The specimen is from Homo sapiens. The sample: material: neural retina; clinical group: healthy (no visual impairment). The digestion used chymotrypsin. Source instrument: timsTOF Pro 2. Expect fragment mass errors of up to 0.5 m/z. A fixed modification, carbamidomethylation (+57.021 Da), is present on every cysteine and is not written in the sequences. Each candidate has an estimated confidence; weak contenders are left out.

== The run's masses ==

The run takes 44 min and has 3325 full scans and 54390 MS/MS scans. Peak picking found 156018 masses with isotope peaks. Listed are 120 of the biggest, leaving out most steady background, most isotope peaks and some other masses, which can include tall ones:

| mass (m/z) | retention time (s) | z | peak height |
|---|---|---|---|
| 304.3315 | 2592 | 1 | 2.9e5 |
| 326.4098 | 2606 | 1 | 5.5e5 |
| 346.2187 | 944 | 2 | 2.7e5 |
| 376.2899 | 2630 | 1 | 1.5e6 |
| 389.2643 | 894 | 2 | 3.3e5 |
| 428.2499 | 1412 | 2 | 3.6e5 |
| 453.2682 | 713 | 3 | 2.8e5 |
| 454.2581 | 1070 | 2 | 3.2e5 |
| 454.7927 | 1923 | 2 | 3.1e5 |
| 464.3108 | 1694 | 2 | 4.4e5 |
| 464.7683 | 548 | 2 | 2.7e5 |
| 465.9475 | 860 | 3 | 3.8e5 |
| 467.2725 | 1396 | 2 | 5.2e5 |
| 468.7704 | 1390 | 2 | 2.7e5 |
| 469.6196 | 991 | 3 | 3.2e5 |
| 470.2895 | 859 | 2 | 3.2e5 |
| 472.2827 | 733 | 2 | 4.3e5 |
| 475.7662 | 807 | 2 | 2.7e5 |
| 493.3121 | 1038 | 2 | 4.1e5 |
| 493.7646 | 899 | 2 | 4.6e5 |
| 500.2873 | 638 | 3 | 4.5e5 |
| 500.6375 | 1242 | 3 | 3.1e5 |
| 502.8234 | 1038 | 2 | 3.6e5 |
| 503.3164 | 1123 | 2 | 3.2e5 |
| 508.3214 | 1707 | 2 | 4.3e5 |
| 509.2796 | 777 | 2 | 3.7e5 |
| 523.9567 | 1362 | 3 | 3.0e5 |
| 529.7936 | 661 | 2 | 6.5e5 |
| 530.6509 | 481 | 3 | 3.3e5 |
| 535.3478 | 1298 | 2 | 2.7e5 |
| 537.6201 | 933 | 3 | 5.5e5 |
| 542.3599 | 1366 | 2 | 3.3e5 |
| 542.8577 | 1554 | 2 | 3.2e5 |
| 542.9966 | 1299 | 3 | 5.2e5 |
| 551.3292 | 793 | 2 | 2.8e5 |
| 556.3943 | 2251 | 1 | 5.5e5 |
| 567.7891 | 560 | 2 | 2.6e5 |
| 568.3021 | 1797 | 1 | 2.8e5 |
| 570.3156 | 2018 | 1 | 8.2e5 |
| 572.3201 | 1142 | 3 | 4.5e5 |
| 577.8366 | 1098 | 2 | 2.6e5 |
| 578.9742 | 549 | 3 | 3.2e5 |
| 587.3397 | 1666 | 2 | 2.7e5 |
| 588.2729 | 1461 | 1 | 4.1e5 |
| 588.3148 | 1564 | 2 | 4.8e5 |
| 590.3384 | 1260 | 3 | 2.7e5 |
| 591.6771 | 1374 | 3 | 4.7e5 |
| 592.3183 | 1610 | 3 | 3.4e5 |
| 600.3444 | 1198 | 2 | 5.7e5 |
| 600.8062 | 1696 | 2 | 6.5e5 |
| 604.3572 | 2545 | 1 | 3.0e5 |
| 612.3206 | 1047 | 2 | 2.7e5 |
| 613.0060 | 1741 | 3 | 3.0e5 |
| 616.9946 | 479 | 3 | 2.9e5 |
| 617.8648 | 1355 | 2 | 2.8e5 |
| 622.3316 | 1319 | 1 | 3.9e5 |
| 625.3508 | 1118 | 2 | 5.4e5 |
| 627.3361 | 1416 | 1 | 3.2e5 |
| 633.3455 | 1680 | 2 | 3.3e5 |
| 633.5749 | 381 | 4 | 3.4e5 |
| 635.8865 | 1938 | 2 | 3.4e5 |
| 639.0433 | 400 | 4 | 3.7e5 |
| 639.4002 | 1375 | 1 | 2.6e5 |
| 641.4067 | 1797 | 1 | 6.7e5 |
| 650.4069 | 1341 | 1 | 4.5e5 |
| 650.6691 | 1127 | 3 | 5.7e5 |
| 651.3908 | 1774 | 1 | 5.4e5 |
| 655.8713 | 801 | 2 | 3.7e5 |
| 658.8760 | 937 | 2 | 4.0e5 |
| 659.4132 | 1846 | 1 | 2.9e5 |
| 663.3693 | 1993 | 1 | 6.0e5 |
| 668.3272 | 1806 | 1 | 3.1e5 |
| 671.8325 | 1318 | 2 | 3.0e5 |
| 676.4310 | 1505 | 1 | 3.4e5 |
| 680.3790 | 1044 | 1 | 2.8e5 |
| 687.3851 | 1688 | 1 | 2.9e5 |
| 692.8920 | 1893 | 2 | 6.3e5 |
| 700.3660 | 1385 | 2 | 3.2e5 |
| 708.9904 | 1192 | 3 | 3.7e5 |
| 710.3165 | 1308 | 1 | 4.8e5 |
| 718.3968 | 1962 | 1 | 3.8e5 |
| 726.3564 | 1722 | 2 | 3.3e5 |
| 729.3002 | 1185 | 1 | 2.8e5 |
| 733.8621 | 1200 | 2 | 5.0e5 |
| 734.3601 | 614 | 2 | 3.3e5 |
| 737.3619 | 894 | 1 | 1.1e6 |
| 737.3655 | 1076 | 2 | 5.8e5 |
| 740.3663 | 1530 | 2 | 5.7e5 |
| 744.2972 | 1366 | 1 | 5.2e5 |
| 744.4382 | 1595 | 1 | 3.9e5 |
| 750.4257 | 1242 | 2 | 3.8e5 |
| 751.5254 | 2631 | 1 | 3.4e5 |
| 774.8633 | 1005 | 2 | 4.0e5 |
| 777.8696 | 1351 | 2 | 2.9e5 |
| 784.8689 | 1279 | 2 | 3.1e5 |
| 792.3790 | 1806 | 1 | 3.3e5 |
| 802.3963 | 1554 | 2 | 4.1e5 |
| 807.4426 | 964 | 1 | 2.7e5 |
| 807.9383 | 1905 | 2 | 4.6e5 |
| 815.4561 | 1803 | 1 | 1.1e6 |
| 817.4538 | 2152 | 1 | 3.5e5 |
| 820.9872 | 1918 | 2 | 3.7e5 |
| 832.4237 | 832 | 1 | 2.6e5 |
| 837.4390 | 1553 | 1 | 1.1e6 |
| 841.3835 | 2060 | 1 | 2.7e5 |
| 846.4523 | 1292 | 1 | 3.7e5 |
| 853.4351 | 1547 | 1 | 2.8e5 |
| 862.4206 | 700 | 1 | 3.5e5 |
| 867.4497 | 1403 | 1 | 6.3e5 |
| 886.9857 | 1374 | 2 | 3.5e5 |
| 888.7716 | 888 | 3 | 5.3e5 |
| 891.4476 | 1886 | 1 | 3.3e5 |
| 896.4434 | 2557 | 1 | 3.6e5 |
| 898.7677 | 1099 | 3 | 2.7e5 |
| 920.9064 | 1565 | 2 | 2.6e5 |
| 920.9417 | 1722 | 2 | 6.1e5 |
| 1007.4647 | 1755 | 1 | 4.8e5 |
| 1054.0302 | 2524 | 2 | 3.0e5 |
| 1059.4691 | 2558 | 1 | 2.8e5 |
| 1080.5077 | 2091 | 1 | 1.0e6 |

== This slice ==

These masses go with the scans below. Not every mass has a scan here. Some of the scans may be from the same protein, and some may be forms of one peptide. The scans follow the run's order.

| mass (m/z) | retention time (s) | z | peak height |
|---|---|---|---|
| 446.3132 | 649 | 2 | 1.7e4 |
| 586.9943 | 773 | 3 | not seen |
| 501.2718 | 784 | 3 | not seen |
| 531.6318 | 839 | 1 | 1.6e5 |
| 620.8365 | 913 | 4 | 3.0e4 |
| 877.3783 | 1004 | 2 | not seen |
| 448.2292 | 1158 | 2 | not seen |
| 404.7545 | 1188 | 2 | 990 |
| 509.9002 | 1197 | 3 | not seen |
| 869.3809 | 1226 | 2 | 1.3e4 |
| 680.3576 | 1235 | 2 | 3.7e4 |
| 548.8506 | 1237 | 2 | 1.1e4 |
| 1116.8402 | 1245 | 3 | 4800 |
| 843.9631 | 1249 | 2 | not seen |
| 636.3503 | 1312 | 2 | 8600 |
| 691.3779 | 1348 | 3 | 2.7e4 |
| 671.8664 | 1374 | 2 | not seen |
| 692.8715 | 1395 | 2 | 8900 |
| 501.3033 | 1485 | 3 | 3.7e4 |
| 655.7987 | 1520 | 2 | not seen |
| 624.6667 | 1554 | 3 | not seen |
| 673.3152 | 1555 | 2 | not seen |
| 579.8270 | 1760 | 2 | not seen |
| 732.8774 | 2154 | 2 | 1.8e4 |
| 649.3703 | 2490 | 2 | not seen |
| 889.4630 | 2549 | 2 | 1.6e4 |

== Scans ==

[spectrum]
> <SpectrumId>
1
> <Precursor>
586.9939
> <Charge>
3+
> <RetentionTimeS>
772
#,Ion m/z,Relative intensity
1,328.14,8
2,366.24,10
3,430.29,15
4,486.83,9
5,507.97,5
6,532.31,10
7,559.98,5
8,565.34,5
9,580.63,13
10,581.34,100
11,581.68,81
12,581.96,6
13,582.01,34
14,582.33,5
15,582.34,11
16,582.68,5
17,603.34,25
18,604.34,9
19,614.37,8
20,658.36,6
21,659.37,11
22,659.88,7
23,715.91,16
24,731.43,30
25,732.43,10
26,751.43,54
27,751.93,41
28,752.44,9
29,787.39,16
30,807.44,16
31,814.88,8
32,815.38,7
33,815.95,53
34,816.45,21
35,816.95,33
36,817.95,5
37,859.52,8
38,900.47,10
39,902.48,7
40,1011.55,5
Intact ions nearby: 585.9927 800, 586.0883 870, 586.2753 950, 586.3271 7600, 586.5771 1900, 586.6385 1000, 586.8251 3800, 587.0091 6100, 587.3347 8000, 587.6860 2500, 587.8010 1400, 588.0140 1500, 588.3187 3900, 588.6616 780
Identified fragments: y5 at 532.31, y6 at 603.34, y7 at 731.43, y7++ at 366.24, y8 at 859.52, y8++ at 430.29, y9++ at 486.83, y12++ at 659.37, y13++ at 715.91, y14++ at 751.43, y15++ at 815.95, b6 at 658.36, b7 at 787.39, b8 at 900.47, b11++ at 614.37, b9-NH3 at 1011.55, precursor-H2O+++ at 581.34, y6 isotope at 604.34, y7 isotope at 732.43
Assignment: KEALSEEIKKAQRTGA
Conf.: 99%
Protein: Guanylate kinase (GUK1, Q16774)

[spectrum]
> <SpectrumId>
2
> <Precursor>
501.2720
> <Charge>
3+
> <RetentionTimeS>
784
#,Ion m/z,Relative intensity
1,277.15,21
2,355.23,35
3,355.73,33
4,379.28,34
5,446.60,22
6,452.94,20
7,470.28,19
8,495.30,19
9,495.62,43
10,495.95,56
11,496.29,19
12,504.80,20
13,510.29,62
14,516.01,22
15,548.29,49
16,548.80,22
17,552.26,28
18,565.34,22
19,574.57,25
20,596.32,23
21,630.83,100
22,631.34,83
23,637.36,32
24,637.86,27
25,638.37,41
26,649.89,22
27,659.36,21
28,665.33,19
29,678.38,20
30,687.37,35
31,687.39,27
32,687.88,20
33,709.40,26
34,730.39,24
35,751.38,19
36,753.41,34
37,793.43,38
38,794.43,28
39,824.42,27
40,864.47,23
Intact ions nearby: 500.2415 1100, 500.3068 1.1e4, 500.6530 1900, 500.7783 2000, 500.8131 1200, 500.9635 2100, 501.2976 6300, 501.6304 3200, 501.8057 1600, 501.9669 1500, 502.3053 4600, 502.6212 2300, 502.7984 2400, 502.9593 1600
Identified fragments: y4 at 510.29, y5 at 638.37, y6 at 709.40, y6++ at 355.23, y7 at 824.42, y9++ at 504.80, y11++ at 630.83, y12++ at 687.37, b3 at 379.28, b5 at 565.34, b6 at 678.38, b7 at 793.43, b8 at 864.47, b12+++ at 446.60, y2-H2O at 277.15, b5-NH3 at 548.29, precursor-H2O+++ at 495.62
Assignment: KLHDALDAKSKEF
Conf.: 90%
Protein: Fumarate hydratase, mitochondrial (FH, P07954)

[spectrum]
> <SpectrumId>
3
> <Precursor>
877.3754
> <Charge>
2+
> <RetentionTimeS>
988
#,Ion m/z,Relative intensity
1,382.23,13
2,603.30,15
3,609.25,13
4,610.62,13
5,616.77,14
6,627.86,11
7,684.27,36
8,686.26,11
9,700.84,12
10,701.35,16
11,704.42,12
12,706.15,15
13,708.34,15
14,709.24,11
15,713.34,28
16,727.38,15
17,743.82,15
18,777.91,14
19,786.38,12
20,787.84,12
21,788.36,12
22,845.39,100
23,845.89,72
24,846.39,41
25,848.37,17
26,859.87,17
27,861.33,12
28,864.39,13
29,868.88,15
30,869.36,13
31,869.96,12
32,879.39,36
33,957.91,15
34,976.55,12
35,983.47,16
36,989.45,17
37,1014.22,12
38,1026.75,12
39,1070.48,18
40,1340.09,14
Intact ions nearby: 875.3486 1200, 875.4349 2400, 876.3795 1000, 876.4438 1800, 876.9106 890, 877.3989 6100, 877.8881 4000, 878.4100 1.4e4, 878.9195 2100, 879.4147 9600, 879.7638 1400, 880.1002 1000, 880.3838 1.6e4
Identified fragments: y5 at 684.27, b6 at 701.35, b9 at 983.47, b10 at 1070.48, b13++ at 713.34
Assignment: (+42.01)-MNREGAPGKSPEEM(+15.99)Y
Conf.: 90%
Protein: Beta-catenin-interacting protein 1 (CTNNBIP1, Q9NSA3)

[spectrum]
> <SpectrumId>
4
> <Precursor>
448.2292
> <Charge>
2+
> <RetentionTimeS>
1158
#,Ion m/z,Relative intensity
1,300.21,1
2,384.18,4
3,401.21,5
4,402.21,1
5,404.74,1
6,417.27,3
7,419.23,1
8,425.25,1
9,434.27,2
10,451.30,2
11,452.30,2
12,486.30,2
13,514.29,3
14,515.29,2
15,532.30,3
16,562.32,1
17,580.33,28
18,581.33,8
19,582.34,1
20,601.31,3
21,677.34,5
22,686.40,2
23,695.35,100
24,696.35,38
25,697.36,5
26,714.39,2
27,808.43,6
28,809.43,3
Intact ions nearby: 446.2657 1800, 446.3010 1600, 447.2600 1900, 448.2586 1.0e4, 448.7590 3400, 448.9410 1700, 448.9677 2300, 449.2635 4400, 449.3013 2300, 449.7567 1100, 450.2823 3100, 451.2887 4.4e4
Identified fragments: y3 at 451.30, y4 at 580.33, y5 at 695.35, y6 at 808.43, b5 at 601.31, b6 at 714.39, y4-H2O at 562.32, y5-H2O at 677.34, a4 at 417.27, a6 at 686.40, y4 isotope at 581.33, y5 isotope at 696.35, y6 isotope at 809.43
Assignment: SLDERIY
Conf.: 99%
Protein: U6 snRNA-associated Sm-like protein LSm3 (LSM3, P62310)

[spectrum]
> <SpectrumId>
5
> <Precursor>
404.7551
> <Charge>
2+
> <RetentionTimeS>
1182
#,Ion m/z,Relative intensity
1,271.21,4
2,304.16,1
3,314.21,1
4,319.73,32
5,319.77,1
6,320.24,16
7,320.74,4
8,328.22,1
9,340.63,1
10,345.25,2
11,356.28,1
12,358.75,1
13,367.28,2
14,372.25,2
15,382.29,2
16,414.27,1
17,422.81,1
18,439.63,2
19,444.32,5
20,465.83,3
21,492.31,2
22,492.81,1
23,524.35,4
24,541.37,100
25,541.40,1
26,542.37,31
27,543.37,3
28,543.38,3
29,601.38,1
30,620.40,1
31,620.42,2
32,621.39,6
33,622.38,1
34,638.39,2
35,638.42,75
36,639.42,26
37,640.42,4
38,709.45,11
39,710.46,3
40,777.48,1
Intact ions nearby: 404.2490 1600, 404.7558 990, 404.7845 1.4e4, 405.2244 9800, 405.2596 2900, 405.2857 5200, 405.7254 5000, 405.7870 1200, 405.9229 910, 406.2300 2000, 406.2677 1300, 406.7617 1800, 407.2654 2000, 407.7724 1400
Identified fragments: y4 at 444.32, y5 at 541.37, y5++ at 271.21, y6 at 638.42, y6++ at 319.73, y7 at 709.45, b7++ at 367.28, y5-NH3 at 524.35, y6-NH3 at 621.39, y6-NH3 isotope at 622.38, y6 isotope at 639.42, y7 isotope at 710.46
Assignment: VAPPLRVG
Conf.: 99%
Protein: U6 snRNA-associated Sm-like protein LSm3 (LSM3, P62310)

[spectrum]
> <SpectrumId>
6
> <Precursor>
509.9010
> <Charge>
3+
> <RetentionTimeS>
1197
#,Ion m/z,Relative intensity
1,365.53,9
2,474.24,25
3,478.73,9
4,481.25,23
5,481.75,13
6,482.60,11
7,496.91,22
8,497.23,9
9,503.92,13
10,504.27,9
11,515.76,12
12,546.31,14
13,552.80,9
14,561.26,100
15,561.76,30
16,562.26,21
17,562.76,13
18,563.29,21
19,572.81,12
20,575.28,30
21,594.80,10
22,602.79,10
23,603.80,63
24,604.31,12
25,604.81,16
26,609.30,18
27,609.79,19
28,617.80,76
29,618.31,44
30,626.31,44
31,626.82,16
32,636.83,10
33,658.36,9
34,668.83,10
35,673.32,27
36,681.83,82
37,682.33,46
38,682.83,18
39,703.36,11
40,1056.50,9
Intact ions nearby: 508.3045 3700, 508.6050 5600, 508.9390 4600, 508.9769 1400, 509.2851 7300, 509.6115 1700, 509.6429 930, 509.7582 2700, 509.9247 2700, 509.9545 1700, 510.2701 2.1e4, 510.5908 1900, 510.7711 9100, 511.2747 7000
Identified fragments: b4 at 474.24, b5 at 575.28, b6 at 703.36, b8++ at 481.25, b9++ at 561.26, b10++ at 617.80, b11++ at 681.83, precursor-H2O+++ at 503.92
Assignment: REGMTKEECLQF
Conf.: 99%
Protein: Proteasome subunit beta type-6 (PSMB6, P28072)

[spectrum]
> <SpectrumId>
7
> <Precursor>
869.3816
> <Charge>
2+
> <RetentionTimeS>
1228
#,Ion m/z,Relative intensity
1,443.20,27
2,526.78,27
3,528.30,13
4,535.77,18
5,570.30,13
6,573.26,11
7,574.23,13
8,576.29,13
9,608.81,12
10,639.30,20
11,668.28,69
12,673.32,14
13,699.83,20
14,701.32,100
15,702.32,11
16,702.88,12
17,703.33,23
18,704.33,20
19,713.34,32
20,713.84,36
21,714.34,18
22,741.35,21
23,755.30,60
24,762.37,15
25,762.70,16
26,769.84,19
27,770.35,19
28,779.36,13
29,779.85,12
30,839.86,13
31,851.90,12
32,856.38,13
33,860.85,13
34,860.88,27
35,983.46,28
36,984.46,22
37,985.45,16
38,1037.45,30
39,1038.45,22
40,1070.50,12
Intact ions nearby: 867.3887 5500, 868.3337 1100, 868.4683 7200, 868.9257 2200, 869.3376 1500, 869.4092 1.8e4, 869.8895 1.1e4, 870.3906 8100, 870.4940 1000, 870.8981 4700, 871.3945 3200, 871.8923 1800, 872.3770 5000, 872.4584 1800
Compared with scan 3, the neutral mass is about 15.99 Da lighter. Recurring here: that scan's b6, b9, b10 and b13++. Moved by the same mass: that scan's y5 to 668.28.
Identified fragments: y5 at 668.28, y6 at 755.30, y9 at 1037.45, b4 at 573.26, b6 at 701.32, b9 at 983.46, b10 at 1070.50, b13++ at 713.34, a6 at 673.32, b6 isotope at 702.32, b9 isotope at 984.46, y9 isotope at 1038.45
Assignment: (+42.01)-MNREGAPGKSPEEMY
Conf.: 90%
Protein: Beta-catenin-interacting protein 1 (CTNNBIP1, Q9NSA3)

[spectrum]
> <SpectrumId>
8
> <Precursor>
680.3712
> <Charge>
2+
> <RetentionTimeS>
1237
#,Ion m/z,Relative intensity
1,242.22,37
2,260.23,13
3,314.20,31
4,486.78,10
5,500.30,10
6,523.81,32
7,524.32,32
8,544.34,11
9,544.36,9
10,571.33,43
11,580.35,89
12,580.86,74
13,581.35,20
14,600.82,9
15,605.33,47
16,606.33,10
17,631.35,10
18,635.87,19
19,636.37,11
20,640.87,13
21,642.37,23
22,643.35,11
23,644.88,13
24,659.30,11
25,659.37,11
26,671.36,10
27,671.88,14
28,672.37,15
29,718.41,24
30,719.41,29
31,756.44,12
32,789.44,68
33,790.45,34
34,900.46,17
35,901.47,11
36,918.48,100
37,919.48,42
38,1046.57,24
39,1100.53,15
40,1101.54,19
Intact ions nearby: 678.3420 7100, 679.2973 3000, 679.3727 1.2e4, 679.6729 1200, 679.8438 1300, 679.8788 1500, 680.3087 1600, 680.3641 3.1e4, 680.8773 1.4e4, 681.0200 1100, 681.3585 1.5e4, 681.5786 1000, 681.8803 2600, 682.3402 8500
Identified fragments: y2 at 260.23, y5 at 605.33, y6 at 718.41, y7 at 789.44, y8 at 918.48, y9 at 1046.57, y9++ at 523.81, y10++ at 580.35, y11++ at 644.88, b3 at 314.20, b5 at 571.33, b6 at 642.37, b10 at 1100.53, y2-H2O at 242.22, y4-H2O at 500.30, y8-H2O at 900.46, y11-H2O++ at 635.87, precursor-H2O++ at 671.36, y5 isotope at 606.33, b6 isotope at 643.35, y7 isotope at 790.45, y8 isotope at 919.48
Assignment: AELKEALSEEIK
Conf.: 99%
Protein: Guanylate kinase (GUK1, Q16774)

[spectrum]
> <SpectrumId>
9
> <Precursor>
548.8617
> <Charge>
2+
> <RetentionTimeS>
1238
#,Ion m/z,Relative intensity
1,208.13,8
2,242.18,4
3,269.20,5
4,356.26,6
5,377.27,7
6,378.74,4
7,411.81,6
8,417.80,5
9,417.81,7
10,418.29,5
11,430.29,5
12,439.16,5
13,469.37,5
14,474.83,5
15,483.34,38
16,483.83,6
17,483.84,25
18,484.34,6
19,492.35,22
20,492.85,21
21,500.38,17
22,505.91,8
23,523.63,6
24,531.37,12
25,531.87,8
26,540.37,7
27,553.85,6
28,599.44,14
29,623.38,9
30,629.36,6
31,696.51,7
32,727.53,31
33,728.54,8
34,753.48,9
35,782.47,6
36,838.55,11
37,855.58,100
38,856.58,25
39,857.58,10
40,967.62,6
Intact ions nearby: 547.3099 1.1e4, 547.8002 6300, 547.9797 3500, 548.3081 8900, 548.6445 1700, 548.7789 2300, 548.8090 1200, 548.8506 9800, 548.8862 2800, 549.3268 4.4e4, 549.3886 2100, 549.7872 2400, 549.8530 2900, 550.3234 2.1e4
Identified fragments: y4 at 500.38, y5 at 599.44, y6 at 727.53, y7 at 855.58, y8++ at 492.35, b2 at 242.18, b6 at 753.48, y7-NH3 at 838.55, b8++ or y4-NH3 at 483.34, y6 isotope at 728.54, y7 isotope at 856.58
Assignment: IQQKVRVLL
Conf.: 99%
Protein: Beta-catenin-interacting protein 1 (CTNNBIP1, Q9NSA3)

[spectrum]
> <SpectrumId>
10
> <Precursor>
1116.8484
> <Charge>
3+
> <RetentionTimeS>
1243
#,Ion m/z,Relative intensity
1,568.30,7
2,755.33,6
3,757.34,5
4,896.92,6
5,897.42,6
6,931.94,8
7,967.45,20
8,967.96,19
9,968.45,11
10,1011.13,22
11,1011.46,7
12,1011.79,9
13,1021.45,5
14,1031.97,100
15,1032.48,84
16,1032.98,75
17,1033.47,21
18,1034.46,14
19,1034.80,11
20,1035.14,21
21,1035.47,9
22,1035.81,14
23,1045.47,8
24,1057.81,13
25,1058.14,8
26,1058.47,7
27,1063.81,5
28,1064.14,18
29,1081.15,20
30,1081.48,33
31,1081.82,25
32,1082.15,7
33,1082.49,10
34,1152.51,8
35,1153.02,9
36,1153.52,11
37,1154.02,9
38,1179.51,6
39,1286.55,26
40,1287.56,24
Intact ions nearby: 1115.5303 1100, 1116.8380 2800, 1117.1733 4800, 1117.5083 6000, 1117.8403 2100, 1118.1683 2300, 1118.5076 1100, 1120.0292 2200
Identified fragments: nothing assigned
Assignment: unidentified

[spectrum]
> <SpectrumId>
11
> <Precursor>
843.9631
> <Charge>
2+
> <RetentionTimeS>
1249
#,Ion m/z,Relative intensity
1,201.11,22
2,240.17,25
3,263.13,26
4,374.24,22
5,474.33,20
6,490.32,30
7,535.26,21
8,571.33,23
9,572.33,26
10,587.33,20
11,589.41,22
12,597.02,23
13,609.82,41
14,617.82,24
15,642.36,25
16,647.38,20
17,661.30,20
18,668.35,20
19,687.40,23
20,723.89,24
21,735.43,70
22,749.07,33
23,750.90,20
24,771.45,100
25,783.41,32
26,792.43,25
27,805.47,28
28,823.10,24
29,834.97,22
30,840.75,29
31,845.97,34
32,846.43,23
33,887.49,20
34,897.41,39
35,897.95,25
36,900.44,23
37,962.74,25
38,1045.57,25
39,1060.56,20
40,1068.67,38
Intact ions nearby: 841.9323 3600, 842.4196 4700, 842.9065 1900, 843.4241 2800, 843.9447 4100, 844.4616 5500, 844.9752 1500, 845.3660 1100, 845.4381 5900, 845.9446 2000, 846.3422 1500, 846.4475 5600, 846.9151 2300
Compared with scan 8, this peptide measures about 327.18 Da heavier. Shared peaks include that scan's b5 and b6. Moved by the same mass, divided by the ion's charge: that scan's y2 to 587.33 (y5 here), y6 to 1045.57 (y9 here), y9++ to 687.40 (y12++ here).
Identified fragments: y4 at 474.33, y5 at 587.33, y9 at 1045.57, y12++ at 687.40, b2 at 201.11, b5 at 571.33, b6 at 642.36, b13++ at 735.43, precursor-H2O++ at 834.97
Assignment: AELKEALSEEIKKAQ
Conf.: 99%
Protein: Guanylate kinase (GUK1, Q16774)

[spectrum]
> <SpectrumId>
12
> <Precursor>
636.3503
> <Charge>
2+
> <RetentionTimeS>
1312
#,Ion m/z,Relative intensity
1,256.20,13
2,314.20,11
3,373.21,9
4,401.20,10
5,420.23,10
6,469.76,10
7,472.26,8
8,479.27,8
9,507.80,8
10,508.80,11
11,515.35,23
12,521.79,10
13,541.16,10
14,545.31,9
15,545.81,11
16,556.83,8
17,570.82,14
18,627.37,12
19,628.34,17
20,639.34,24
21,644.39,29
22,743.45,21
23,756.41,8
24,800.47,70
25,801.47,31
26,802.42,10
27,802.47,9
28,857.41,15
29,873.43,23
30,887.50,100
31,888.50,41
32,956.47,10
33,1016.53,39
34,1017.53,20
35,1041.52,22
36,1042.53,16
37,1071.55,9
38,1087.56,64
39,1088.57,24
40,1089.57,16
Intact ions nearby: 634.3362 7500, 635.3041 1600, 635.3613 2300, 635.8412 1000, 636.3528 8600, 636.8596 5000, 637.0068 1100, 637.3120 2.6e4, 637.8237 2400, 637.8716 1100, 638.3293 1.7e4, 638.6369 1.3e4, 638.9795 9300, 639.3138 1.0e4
Identified fragments: y4 at 515.35, y5 at 644.39, y6 at 743.45, y7 at 800.47, y8 at 887.50, y9 at 1016.53, y9++ at 508.80, y10 at 1087.56, b3 at 256.20, b5 at 472.26, b7 at 628.34, b10 at 1041.52, b11++ at 570.82, y7 isotope at 801.47, y8 isotope at 888.50, y9 isotope at 1017.53, b10 isotope at 1042.53, y10 isotope at 1088.57
Assignment: AIAESGVERQVL
Conf.: 99%
Protein: Proteasome subunit beta type-6 (PSMB6, P28072)

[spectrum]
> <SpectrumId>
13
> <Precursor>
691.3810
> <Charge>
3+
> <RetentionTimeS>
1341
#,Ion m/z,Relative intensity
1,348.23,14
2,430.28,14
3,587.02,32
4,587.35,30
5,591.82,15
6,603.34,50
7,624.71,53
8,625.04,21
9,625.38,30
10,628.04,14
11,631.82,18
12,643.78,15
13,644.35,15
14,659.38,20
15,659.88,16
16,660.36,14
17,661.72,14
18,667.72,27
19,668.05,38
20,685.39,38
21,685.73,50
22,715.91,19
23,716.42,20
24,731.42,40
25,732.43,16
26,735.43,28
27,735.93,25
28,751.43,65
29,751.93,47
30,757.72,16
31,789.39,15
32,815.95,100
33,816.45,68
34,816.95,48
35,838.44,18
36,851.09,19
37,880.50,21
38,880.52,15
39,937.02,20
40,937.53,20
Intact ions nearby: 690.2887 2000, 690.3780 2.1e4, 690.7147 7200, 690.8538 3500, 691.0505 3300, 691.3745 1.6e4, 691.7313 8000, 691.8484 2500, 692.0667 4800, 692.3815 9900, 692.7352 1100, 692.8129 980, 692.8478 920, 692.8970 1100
Relative to scan 1, the neutral mass is about 313.16 Da heavier. Recurring here: that scan's y6, y7, y8++, y12++, y13++, y14++ and y15++.
Identified fragments: y6 at 603.34, y7 at 731.42, y8++ at 430.28, y12++ at 659.38, y13++ at 715.91, y14++ at 751.43, y15++ at 815.95, y16+++ at 587.02, y17++ at 937.02, y17+++ at 624.71, y18+++ at 668.05, b13++ at 735.43, precursor-H2O+++ at 685.73, y7 isotope at 732.43
Assignment: AELKEALSEEIKKAQRTGA
Conf.: 90%
Protein: Guanylate kinase (GUK1, Q16774)

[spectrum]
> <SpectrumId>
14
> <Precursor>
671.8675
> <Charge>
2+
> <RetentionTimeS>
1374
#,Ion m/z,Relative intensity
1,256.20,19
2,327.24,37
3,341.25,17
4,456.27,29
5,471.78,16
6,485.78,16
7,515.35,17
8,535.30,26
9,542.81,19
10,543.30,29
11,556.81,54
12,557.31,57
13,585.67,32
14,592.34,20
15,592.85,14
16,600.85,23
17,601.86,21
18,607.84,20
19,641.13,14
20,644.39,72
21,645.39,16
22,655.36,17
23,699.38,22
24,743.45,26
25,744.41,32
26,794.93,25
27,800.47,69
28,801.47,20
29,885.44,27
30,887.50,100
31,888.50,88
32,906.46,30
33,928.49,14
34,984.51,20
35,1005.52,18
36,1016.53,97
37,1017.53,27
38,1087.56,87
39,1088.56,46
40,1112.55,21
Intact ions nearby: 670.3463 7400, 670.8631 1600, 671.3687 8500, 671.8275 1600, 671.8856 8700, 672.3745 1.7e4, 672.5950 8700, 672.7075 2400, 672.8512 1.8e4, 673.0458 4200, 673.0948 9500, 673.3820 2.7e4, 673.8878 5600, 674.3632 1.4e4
Compared with scan 12, this peptide measures about 71.03 Da heavier. Shared peaks include that scan's y4, y5, y6, y7, y8, y9 and y10. Moved by the same mass: that scan's b3 to 327.24 (b4 here), b5 to 543.30 (b6 here), b7 to 699.38 (b8 here), b10 to 1112.55 (b11 here).
Identified fragments: y4 at 515.35, y5 at 644.39, y6 at 743.45, y7 at 800.47, y8 at 887.50, y9 at 1016.53, y10 at 1087.56, y11++ at 600.85, b3 at 256.20, b4 at 327.24, b5 at 456.27, b6 at 543.30, b8 at 699.38, b10 at 984.51, b11 at 1112.55, b11++ at 556.81, y3-H2O at 341.25, y10-H2O++ at 535.30, y5 isotope at 645.39, y7 isotope at 801.47, y9 isotope at 1017.53, y10 isotope at 1088.56
Assignment: AAIAESGVERQVL
Conf.: 99%
Protein: Proteasome subunit beta type-6 (PSMB6, P28072)

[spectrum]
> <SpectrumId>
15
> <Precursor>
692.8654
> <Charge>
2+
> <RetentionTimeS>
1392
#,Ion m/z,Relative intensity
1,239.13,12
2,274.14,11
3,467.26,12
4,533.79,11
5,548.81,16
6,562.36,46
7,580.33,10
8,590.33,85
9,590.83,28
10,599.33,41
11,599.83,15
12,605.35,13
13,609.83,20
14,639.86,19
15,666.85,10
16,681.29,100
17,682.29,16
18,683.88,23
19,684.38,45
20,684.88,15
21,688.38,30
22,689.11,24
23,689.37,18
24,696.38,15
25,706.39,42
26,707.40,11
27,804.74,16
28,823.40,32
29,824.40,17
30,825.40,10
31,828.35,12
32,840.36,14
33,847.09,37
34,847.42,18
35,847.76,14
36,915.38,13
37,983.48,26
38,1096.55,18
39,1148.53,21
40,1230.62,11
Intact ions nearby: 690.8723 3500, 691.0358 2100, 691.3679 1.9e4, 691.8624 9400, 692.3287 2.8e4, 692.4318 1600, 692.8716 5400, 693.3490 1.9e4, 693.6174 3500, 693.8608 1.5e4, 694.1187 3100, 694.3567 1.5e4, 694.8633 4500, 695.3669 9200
Identified fragments: y5 at 562.36, b4 at 467.26, b5 at 580.33, b7 at 823.40, y11-NH3 at 1230.62, precursor-H2O++ at 683.88, b7 isotope at 824.40
Assignment: HSIELNEPPLVH
Conf.: 30%
Protein: Proteasome subunit beta type-6 (PSMB6, P28072), if the peptide is right

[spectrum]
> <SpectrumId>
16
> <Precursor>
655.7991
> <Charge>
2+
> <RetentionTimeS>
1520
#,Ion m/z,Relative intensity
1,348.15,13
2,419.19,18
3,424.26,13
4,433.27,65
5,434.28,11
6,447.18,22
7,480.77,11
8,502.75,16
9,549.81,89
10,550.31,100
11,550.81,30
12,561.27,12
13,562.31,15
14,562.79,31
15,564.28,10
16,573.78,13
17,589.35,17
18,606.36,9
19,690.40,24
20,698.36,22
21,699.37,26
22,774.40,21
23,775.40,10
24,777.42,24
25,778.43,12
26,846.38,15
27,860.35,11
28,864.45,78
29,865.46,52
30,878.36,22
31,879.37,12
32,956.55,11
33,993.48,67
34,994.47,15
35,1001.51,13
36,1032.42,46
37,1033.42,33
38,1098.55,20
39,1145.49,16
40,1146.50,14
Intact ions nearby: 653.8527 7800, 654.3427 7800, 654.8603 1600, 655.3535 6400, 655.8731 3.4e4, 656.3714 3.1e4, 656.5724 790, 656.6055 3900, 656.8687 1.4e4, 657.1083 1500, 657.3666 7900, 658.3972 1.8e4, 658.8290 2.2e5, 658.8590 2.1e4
Identified fragments: y4 at 433.27, y5 at 562.31, y6 at 690.40, y7 at 777.42, y8 at 864.45, y9 at 993.48, y10++ at 562.79, b4 at 447.18, b8 at 878.36, b10 at 1032.42, b11 at 1145.49, b8-H2O at 860.35, a4 at 419.19, y4 isotope at 434.28, y7 isotope at 778.43, y8 isotope at 865.46, b8 isotope at 879.37, y9 isotope at 994.47, b10 isotope at 1033.42, b11 isotope at 1146.50
Assignment: ADMESSKEPGLF
Conf.: 99%
Protein: Guanylate kinase (GUK1, Q16774)

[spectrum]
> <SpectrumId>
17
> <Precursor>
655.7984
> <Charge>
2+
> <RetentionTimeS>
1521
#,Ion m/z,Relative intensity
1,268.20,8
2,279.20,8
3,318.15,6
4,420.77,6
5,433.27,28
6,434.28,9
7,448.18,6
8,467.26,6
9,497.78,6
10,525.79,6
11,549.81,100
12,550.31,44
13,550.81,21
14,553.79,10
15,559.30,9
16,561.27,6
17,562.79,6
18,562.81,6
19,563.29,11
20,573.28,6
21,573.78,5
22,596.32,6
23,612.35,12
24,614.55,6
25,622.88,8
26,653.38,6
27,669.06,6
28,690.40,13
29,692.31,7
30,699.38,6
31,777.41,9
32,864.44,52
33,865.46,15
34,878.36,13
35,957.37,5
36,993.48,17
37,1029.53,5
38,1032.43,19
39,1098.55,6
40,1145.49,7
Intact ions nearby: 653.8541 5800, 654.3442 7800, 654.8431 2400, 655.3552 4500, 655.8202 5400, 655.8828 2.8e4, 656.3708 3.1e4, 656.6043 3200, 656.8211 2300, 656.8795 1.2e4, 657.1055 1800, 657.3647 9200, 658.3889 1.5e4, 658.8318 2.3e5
The same precursor as scan 16 and at about the same time. The peaks in common include that scan's b10, b11, y4, y6, y7, y8, y9 and y10++.
Identified fragments: y2 at 279.20, y4 at 433.27, y6 at 690.40, y7 at 777.41, y8 at 864.44, y9 at 993.48, y10++ at 562.79, b8 at 878.36, b10 at 1032.43, b11 at 1145.49, b11++ at 573.28, y10-H2O++ at 553.79, b9-H2O at 957.37, y4 isotope at 434.28, y8 isotope at 865.46
Assignment: ADMESSKEPGLF
Conf.: 99%
Protein: Guanylate kinase (GUK1, Q16774)

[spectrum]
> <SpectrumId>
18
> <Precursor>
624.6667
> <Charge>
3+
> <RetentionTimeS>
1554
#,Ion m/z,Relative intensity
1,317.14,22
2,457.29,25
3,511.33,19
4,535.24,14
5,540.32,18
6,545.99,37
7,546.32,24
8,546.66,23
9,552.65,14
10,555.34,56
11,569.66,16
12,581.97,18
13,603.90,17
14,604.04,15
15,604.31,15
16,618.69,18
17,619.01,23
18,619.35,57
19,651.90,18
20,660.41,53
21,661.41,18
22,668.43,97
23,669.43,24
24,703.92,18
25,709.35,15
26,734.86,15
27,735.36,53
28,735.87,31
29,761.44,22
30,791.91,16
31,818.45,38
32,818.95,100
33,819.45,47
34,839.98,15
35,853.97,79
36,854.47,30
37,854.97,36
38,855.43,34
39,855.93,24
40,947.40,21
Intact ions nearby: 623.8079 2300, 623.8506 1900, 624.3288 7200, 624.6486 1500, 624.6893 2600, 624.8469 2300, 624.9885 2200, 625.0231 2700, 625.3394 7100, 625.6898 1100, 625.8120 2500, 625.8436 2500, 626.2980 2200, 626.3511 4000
Identified fragments: y3 at 317.14, y7 at 735.36, y9 at 947.40, b6 at 668.43, b13++ at 734.86, precursor-H2O+++ at 619.01, b6 isotope at 669.43
Assignment: KDVILVAWDPAPYSANL
Conf.: 50%
Protein: Beta-galactoside alpha-2,6-sialyltransferase 2 (ST6GAL2, Q96JF0), if the peptide is right

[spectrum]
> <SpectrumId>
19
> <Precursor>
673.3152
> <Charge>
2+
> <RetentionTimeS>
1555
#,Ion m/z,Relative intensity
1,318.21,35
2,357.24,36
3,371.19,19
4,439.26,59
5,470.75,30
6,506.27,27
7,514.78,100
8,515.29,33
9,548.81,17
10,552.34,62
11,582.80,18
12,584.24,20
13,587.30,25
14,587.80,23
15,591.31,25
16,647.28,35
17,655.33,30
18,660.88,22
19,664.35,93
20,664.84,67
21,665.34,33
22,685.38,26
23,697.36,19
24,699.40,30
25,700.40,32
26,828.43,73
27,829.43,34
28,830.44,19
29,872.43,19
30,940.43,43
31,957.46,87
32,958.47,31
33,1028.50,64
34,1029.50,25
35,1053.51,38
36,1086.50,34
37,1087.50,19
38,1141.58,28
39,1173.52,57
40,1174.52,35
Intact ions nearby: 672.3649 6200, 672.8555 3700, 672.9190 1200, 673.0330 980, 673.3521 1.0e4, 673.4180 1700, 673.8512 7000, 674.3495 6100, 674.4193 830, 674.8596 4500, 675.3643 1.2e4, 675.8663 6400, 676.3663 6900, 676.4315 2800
Identified fragments: y3 at 439.26, y4 at 552.34, y5 at 699.40, y6 at 828.43, y7 at 957.46, y8 at 1086.50, y9 at 1173.52, y9++ at 587.30, b6 at 647.28, b10++ at 582.80, b4-H2O at 371.19, precursor-H2O++ at 664.35, y6 isotope at 829.43, y7 isotope at 958.47, y8 isotope at 1087.50, y9 isotope at 1174.52
Assignment: TASEEEFLRTY
Conf.: 99%
Protein: Beta-catenin-interacting protein 1 (CTNNBIP1, Q9NSA3)

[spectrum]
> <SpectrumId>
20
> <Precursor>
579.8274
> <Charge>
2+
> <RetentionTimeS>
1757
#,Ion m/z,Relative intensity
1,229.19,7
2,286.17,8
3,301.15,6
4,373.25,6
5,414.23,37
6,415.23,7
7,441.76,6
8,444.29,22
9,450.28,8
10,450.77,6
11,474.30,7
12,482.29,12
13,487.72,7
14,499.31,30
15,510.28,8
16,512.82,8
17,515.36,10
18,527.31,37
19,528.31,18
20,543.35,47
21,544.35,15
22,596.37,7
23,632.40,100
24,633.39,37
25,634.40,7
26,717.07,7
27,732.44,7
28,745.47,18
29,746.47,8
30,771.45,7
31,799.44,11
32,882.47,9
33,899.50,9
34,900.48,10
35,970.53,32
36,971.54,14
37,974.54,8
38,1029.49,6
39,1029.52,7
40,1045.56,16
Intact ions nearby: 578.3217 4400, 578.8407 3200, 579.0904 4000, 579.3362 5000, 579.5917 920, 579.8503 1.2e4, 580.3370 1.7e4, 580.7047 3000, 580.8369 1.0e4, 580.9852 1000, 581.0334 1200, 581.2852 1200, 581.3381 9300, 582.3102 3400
Identified fragments: y6 at 632.40, y7 at 745.47, y7++ at 373.25, y10 at 1045.56, b3 at 286.17, b4 at 414.23, b5 at 527.31, b8 at 899.50, b8++ at 450.28, b9 at 970.53, b5-NH3 at 510.28, b8-NH3 at 882.47, a5 at 499.31, a6 at 596.37, b4 isotope at 415.23, y6 isotope at 633.39, y7 isotope at 746.47
Assignment: LGDQIPKFAVA
Conf.: 99%
Protein: Proteasome subunit beta type-6 (PSMB6, P28072)

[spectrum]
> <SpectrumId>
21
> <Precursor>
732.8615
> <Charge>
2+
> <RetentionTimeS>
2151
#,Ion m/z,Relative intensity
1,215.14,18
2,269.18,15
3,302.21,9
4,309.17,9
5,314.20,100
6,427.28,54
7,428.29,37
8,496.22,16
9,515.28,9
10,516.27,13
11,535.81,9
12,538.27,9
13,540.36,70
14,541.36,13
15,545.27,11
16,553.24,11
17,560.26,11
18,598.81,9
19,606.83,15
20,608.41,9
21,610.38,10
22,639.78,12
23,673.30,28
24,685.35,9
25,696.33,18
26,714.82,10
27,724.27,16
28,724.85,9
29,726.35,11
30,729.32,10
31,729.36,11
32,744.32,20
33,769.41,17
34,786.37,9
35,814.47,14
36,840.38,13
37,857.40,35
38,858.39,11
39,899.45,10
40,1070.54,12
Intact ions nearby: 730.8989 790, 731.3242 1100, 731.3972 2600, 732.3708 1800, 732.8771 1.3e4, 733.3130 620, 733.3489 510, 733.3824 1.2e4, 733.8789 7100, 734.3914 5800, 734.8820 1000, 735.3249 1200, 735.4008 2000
Identified fragments: y4 at 496.22, y6 at 696.33, b2 at 215.14, b3 at 314.20, b4 at 427.28, b5 at 540.36, b7 at 769.41, b5 isotope at 541.36
Assignment: DVVIINDSLDQAY
Conf.: 99%
Protein: Guanylate kinase (GUK1, Q16774)

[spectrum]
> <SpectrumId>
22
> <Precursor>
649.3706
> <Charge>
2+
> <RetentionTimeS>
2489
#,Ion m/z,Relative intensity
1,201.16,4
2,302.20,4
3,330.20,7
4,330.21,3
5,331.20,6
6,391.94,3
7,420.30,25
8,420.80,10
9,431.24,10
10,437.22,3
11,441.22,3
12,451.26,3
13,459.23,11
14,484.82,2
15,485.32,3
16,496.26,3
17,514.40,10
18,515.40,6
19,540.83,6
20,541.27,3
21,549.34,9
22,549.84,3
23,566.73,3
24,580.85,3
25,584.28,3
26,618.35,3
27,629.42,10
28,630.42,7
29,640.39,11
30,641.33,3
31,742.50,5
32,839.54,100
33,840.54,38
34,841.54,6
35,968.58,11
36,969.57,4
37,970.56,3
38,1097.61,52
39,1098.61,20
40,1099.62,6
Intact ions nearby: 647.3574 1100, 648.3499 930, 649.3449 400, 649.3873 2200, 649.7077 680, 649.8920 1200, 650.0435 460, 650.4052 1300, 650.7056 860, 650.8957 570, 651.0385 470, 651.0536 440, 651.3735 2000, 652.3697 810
Identified fragments: y4 at 514.40, y5 at 629.42, y6 at 742.50, y7 at 839.54, y7++ at 420.30, y8 at 968.58, y8++ at 484.82, y9 at 1097.61, y9++ at 549.34, b2 at 201.16, b3 at 330.20, b4 at 459.23, b4-H2O at 441.22, a3 at 302.20, a4 at 431.24, precursor-H2O++ at 640.39, y7 isotope at 840.54, y8 isotope at 969.57, y9 isotope at 1098.61
Assignment: TVEEPLDLIRL
Conf.: 99%
Protein: U6 snRNA-associated Sm-like protein LSm3 (LSM3, P62310)

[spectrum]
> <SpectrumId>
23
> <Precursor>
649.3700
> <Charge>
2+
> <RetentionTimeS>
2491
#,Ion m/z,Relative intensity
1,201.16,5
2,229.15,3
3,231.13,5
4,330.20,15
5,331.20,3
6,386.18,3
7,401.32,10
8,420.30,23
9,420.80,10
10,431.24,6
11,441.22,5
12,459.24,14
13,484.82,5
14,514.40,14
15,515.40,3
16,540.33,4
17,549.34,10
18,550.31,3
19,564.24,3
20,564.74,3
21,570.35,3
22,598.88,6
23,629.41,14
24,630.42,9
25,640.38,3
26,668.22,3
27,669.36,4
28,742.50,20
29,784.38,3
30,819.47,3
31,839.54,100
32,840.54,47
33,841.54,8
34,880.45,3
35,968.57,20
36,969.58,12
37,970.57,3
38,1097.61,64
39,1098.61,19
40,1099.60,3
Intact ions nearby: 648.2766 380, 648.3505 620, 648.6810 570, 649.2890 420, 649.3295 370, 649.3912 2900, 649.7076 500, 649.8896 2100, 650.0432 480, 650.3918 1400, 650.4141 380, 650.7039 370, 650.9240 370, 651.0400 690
The same precursor as scan 22 and at about the same time. The peaks in common include scan 22's y5, y6, y7, y7++, y8, y8++, y9 and y9++.
Identified fragments: y3 at 401.32, y4 at 514.40, y5 at 629.41, y6 at 742.50, y7 at 839.54, y7++ at 420.30, y8 at 968.57, y8++ at 484.82, y9 at 1097.61, y9++ at 549.34, y10++ at 598.88, b2 at 201.16, b3 at 330.20, b4 at 459.24, b6 at 669.36, b7 at 784.38, y9-H2O++ at 540.33, b4-H2O at 441.22, b8-NH3 at 880.45, a4 at 431.24, precursor-H2O++ at 640.38, y4 isotope at 515.40, y7 isotope at 840.54, y8 isotope at 969.58, y9 isotope at 1098.61
Assignment: TVEEPLDLIRL
Conf.: 99%
Protein: U6 snRNA-associated Sm-like protein LSm3 (LSM3, P62310)

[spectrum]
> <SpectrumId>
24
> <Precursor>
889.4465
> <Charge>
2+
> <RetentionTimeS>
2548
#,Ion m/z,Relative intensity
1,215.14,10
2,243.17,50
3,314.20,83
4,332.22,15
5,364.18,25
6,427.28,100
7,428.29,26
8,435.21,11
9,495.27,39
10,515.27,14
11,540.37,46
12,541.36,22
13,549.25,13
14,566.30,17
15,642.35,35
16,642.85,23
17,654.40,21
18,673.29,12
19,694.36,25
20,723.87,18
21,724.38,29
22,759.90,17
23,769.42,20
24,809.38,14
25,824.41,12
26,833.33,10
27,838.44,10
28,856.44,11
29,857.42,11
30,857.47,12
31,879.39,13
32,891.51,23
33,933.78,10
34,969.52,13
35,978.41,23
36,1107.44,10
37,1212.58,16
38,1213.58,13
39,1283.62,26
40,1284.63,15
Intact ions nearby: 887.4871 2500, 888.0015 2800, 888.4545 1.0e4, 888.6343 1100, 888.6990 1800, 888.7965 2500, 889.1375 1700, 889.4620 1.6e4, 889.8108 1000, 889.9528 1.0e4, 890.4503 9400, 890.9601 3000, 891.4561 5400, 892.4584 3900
Against scan 21, this peptide measures about 313.17 Da heavier. Shared peaks include that scan's b2, b3, b4, b5 and b7. Shifted by that mass: scan 21's y4 to 809.38 (y7 here).
Identified fragments: y3 at 332.22, y4 at 495.27, y5 at 566.30, y6 at 694.36, y7 at 809.38, b2 at 215.14, b3 at 314.20, b4 at 427.28, b5 at 540.37, b6 at 654.40, b7 at 769.42, b8 at 856.44, b9 at 969.52, b11 at 1212.58, b12 at 1283.62, y2-H2O at 243.17, y5-NH3 at 549.25, y10-NH3 at 1107.44, b8-H2O at 838.44, b4 isotope at 428.29, b5 isotope at 541.36, b11 isotope at 1213.58, b12 isotope at 1284.63
Assignment: DVVIINDSLDQAYAEL
Conf.: 99%
Protein: Guanylate kinase (GUK1, Q16774)

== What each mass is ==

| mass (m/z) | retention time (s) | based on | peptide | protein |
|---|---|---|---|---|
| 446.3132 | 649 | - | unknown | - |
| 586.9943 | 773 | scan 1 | KEALSEEIKKAQRTGA | GUK1 |
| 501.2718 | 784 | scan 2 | KLHDALDAKSKEF | FH |
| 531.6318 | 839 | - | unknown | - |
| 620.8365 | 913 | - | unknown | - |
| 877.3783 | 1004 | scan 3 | (+42.01)-MNREGAPGKSPEEM(+15.99)Y | CTNNBIP1 |
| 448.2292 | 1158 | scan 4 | SLDERIY | LSM3 |
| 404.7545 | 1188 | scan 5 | VAPPLRVG | LSM3 |
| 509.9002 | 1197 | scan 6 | REGMTKEECLQF | PSMB6 |
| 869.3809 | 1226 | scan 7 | (+42.01)-MNREGAPGKSPEEMY | CTNNBIP1 |
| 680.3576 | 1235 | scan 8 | AELKEALSEEIK | GUK1 |
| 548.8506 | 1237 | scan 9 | IQQKVRVLL | CTNNBIP1 |
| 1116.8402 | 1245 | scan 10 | unknown | - |
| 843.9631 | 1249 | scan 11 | AELKEALSEEIKKAQ | GUK1 |
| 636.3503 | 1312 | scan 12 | AIAESGVERQVL | PSMB6 |
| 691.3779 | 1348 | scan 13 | AELKEALSEEIKKAQRTGA | GUK1 |
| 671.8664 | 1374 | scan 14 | AAIAESGVERQVL | PSMB6 |
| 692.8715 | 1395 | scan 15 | HSIELNEPPLVH (only a guess) | PSMB6, if the peptide is right |
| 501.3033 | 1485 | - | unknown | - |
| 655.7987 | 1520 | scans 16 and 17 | ADMESSKEPGLF | GUK1 |
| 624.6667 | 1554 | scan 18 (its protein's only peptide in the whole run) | KDVILVAWDPAPYSANL (only a guess) | ST6GAL2, if the peptide is right (rests on one peptide) |
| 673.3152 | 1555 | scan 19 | TASEEEFLRTY | CTNNBIP1 |
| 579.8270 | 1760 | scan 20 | LGDQIPKFAVA | PSMB6 |
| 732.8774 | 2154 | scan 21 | DVVIINDSLDQAY | GUK1 |
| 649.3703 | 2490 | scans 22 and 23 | TVEEPLDLIRL | LSM3 |
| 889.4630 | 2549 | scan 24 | DVVIINDSLDQAYAEL | GUK1 |

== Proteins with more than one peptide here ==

- Scans 1, 8, 11, 13, 16, 17, 21 and 24: 7 peptides of Guanylate kinase (GUK1, Q16774). These scans cover residues 154-197 of its 197 residues.
- Scans 3, 7, 9 and 19: 3 peptides of Beta-catenin-interacting protein 1 (CTNNBIP1, Q9NSA3). These scans cover residues 1-24 and 34-44 of its 81 residues.
- Scans 4, 5, 22 and 23: 3 peptides of U6 snRNA-associated Sm-like protein LSm3 (LSM3, P62310). These scans cover residues 13-30 and 95-102 of its 102 residues.
- Scans 6, 12, 14 and 20: 4 peptides of Proteasome subunit beta type-6 (PSMB6, P28072). These scans cover residues 178-189 and 211-234 of its 239 residues. Scan 15 may belong here too.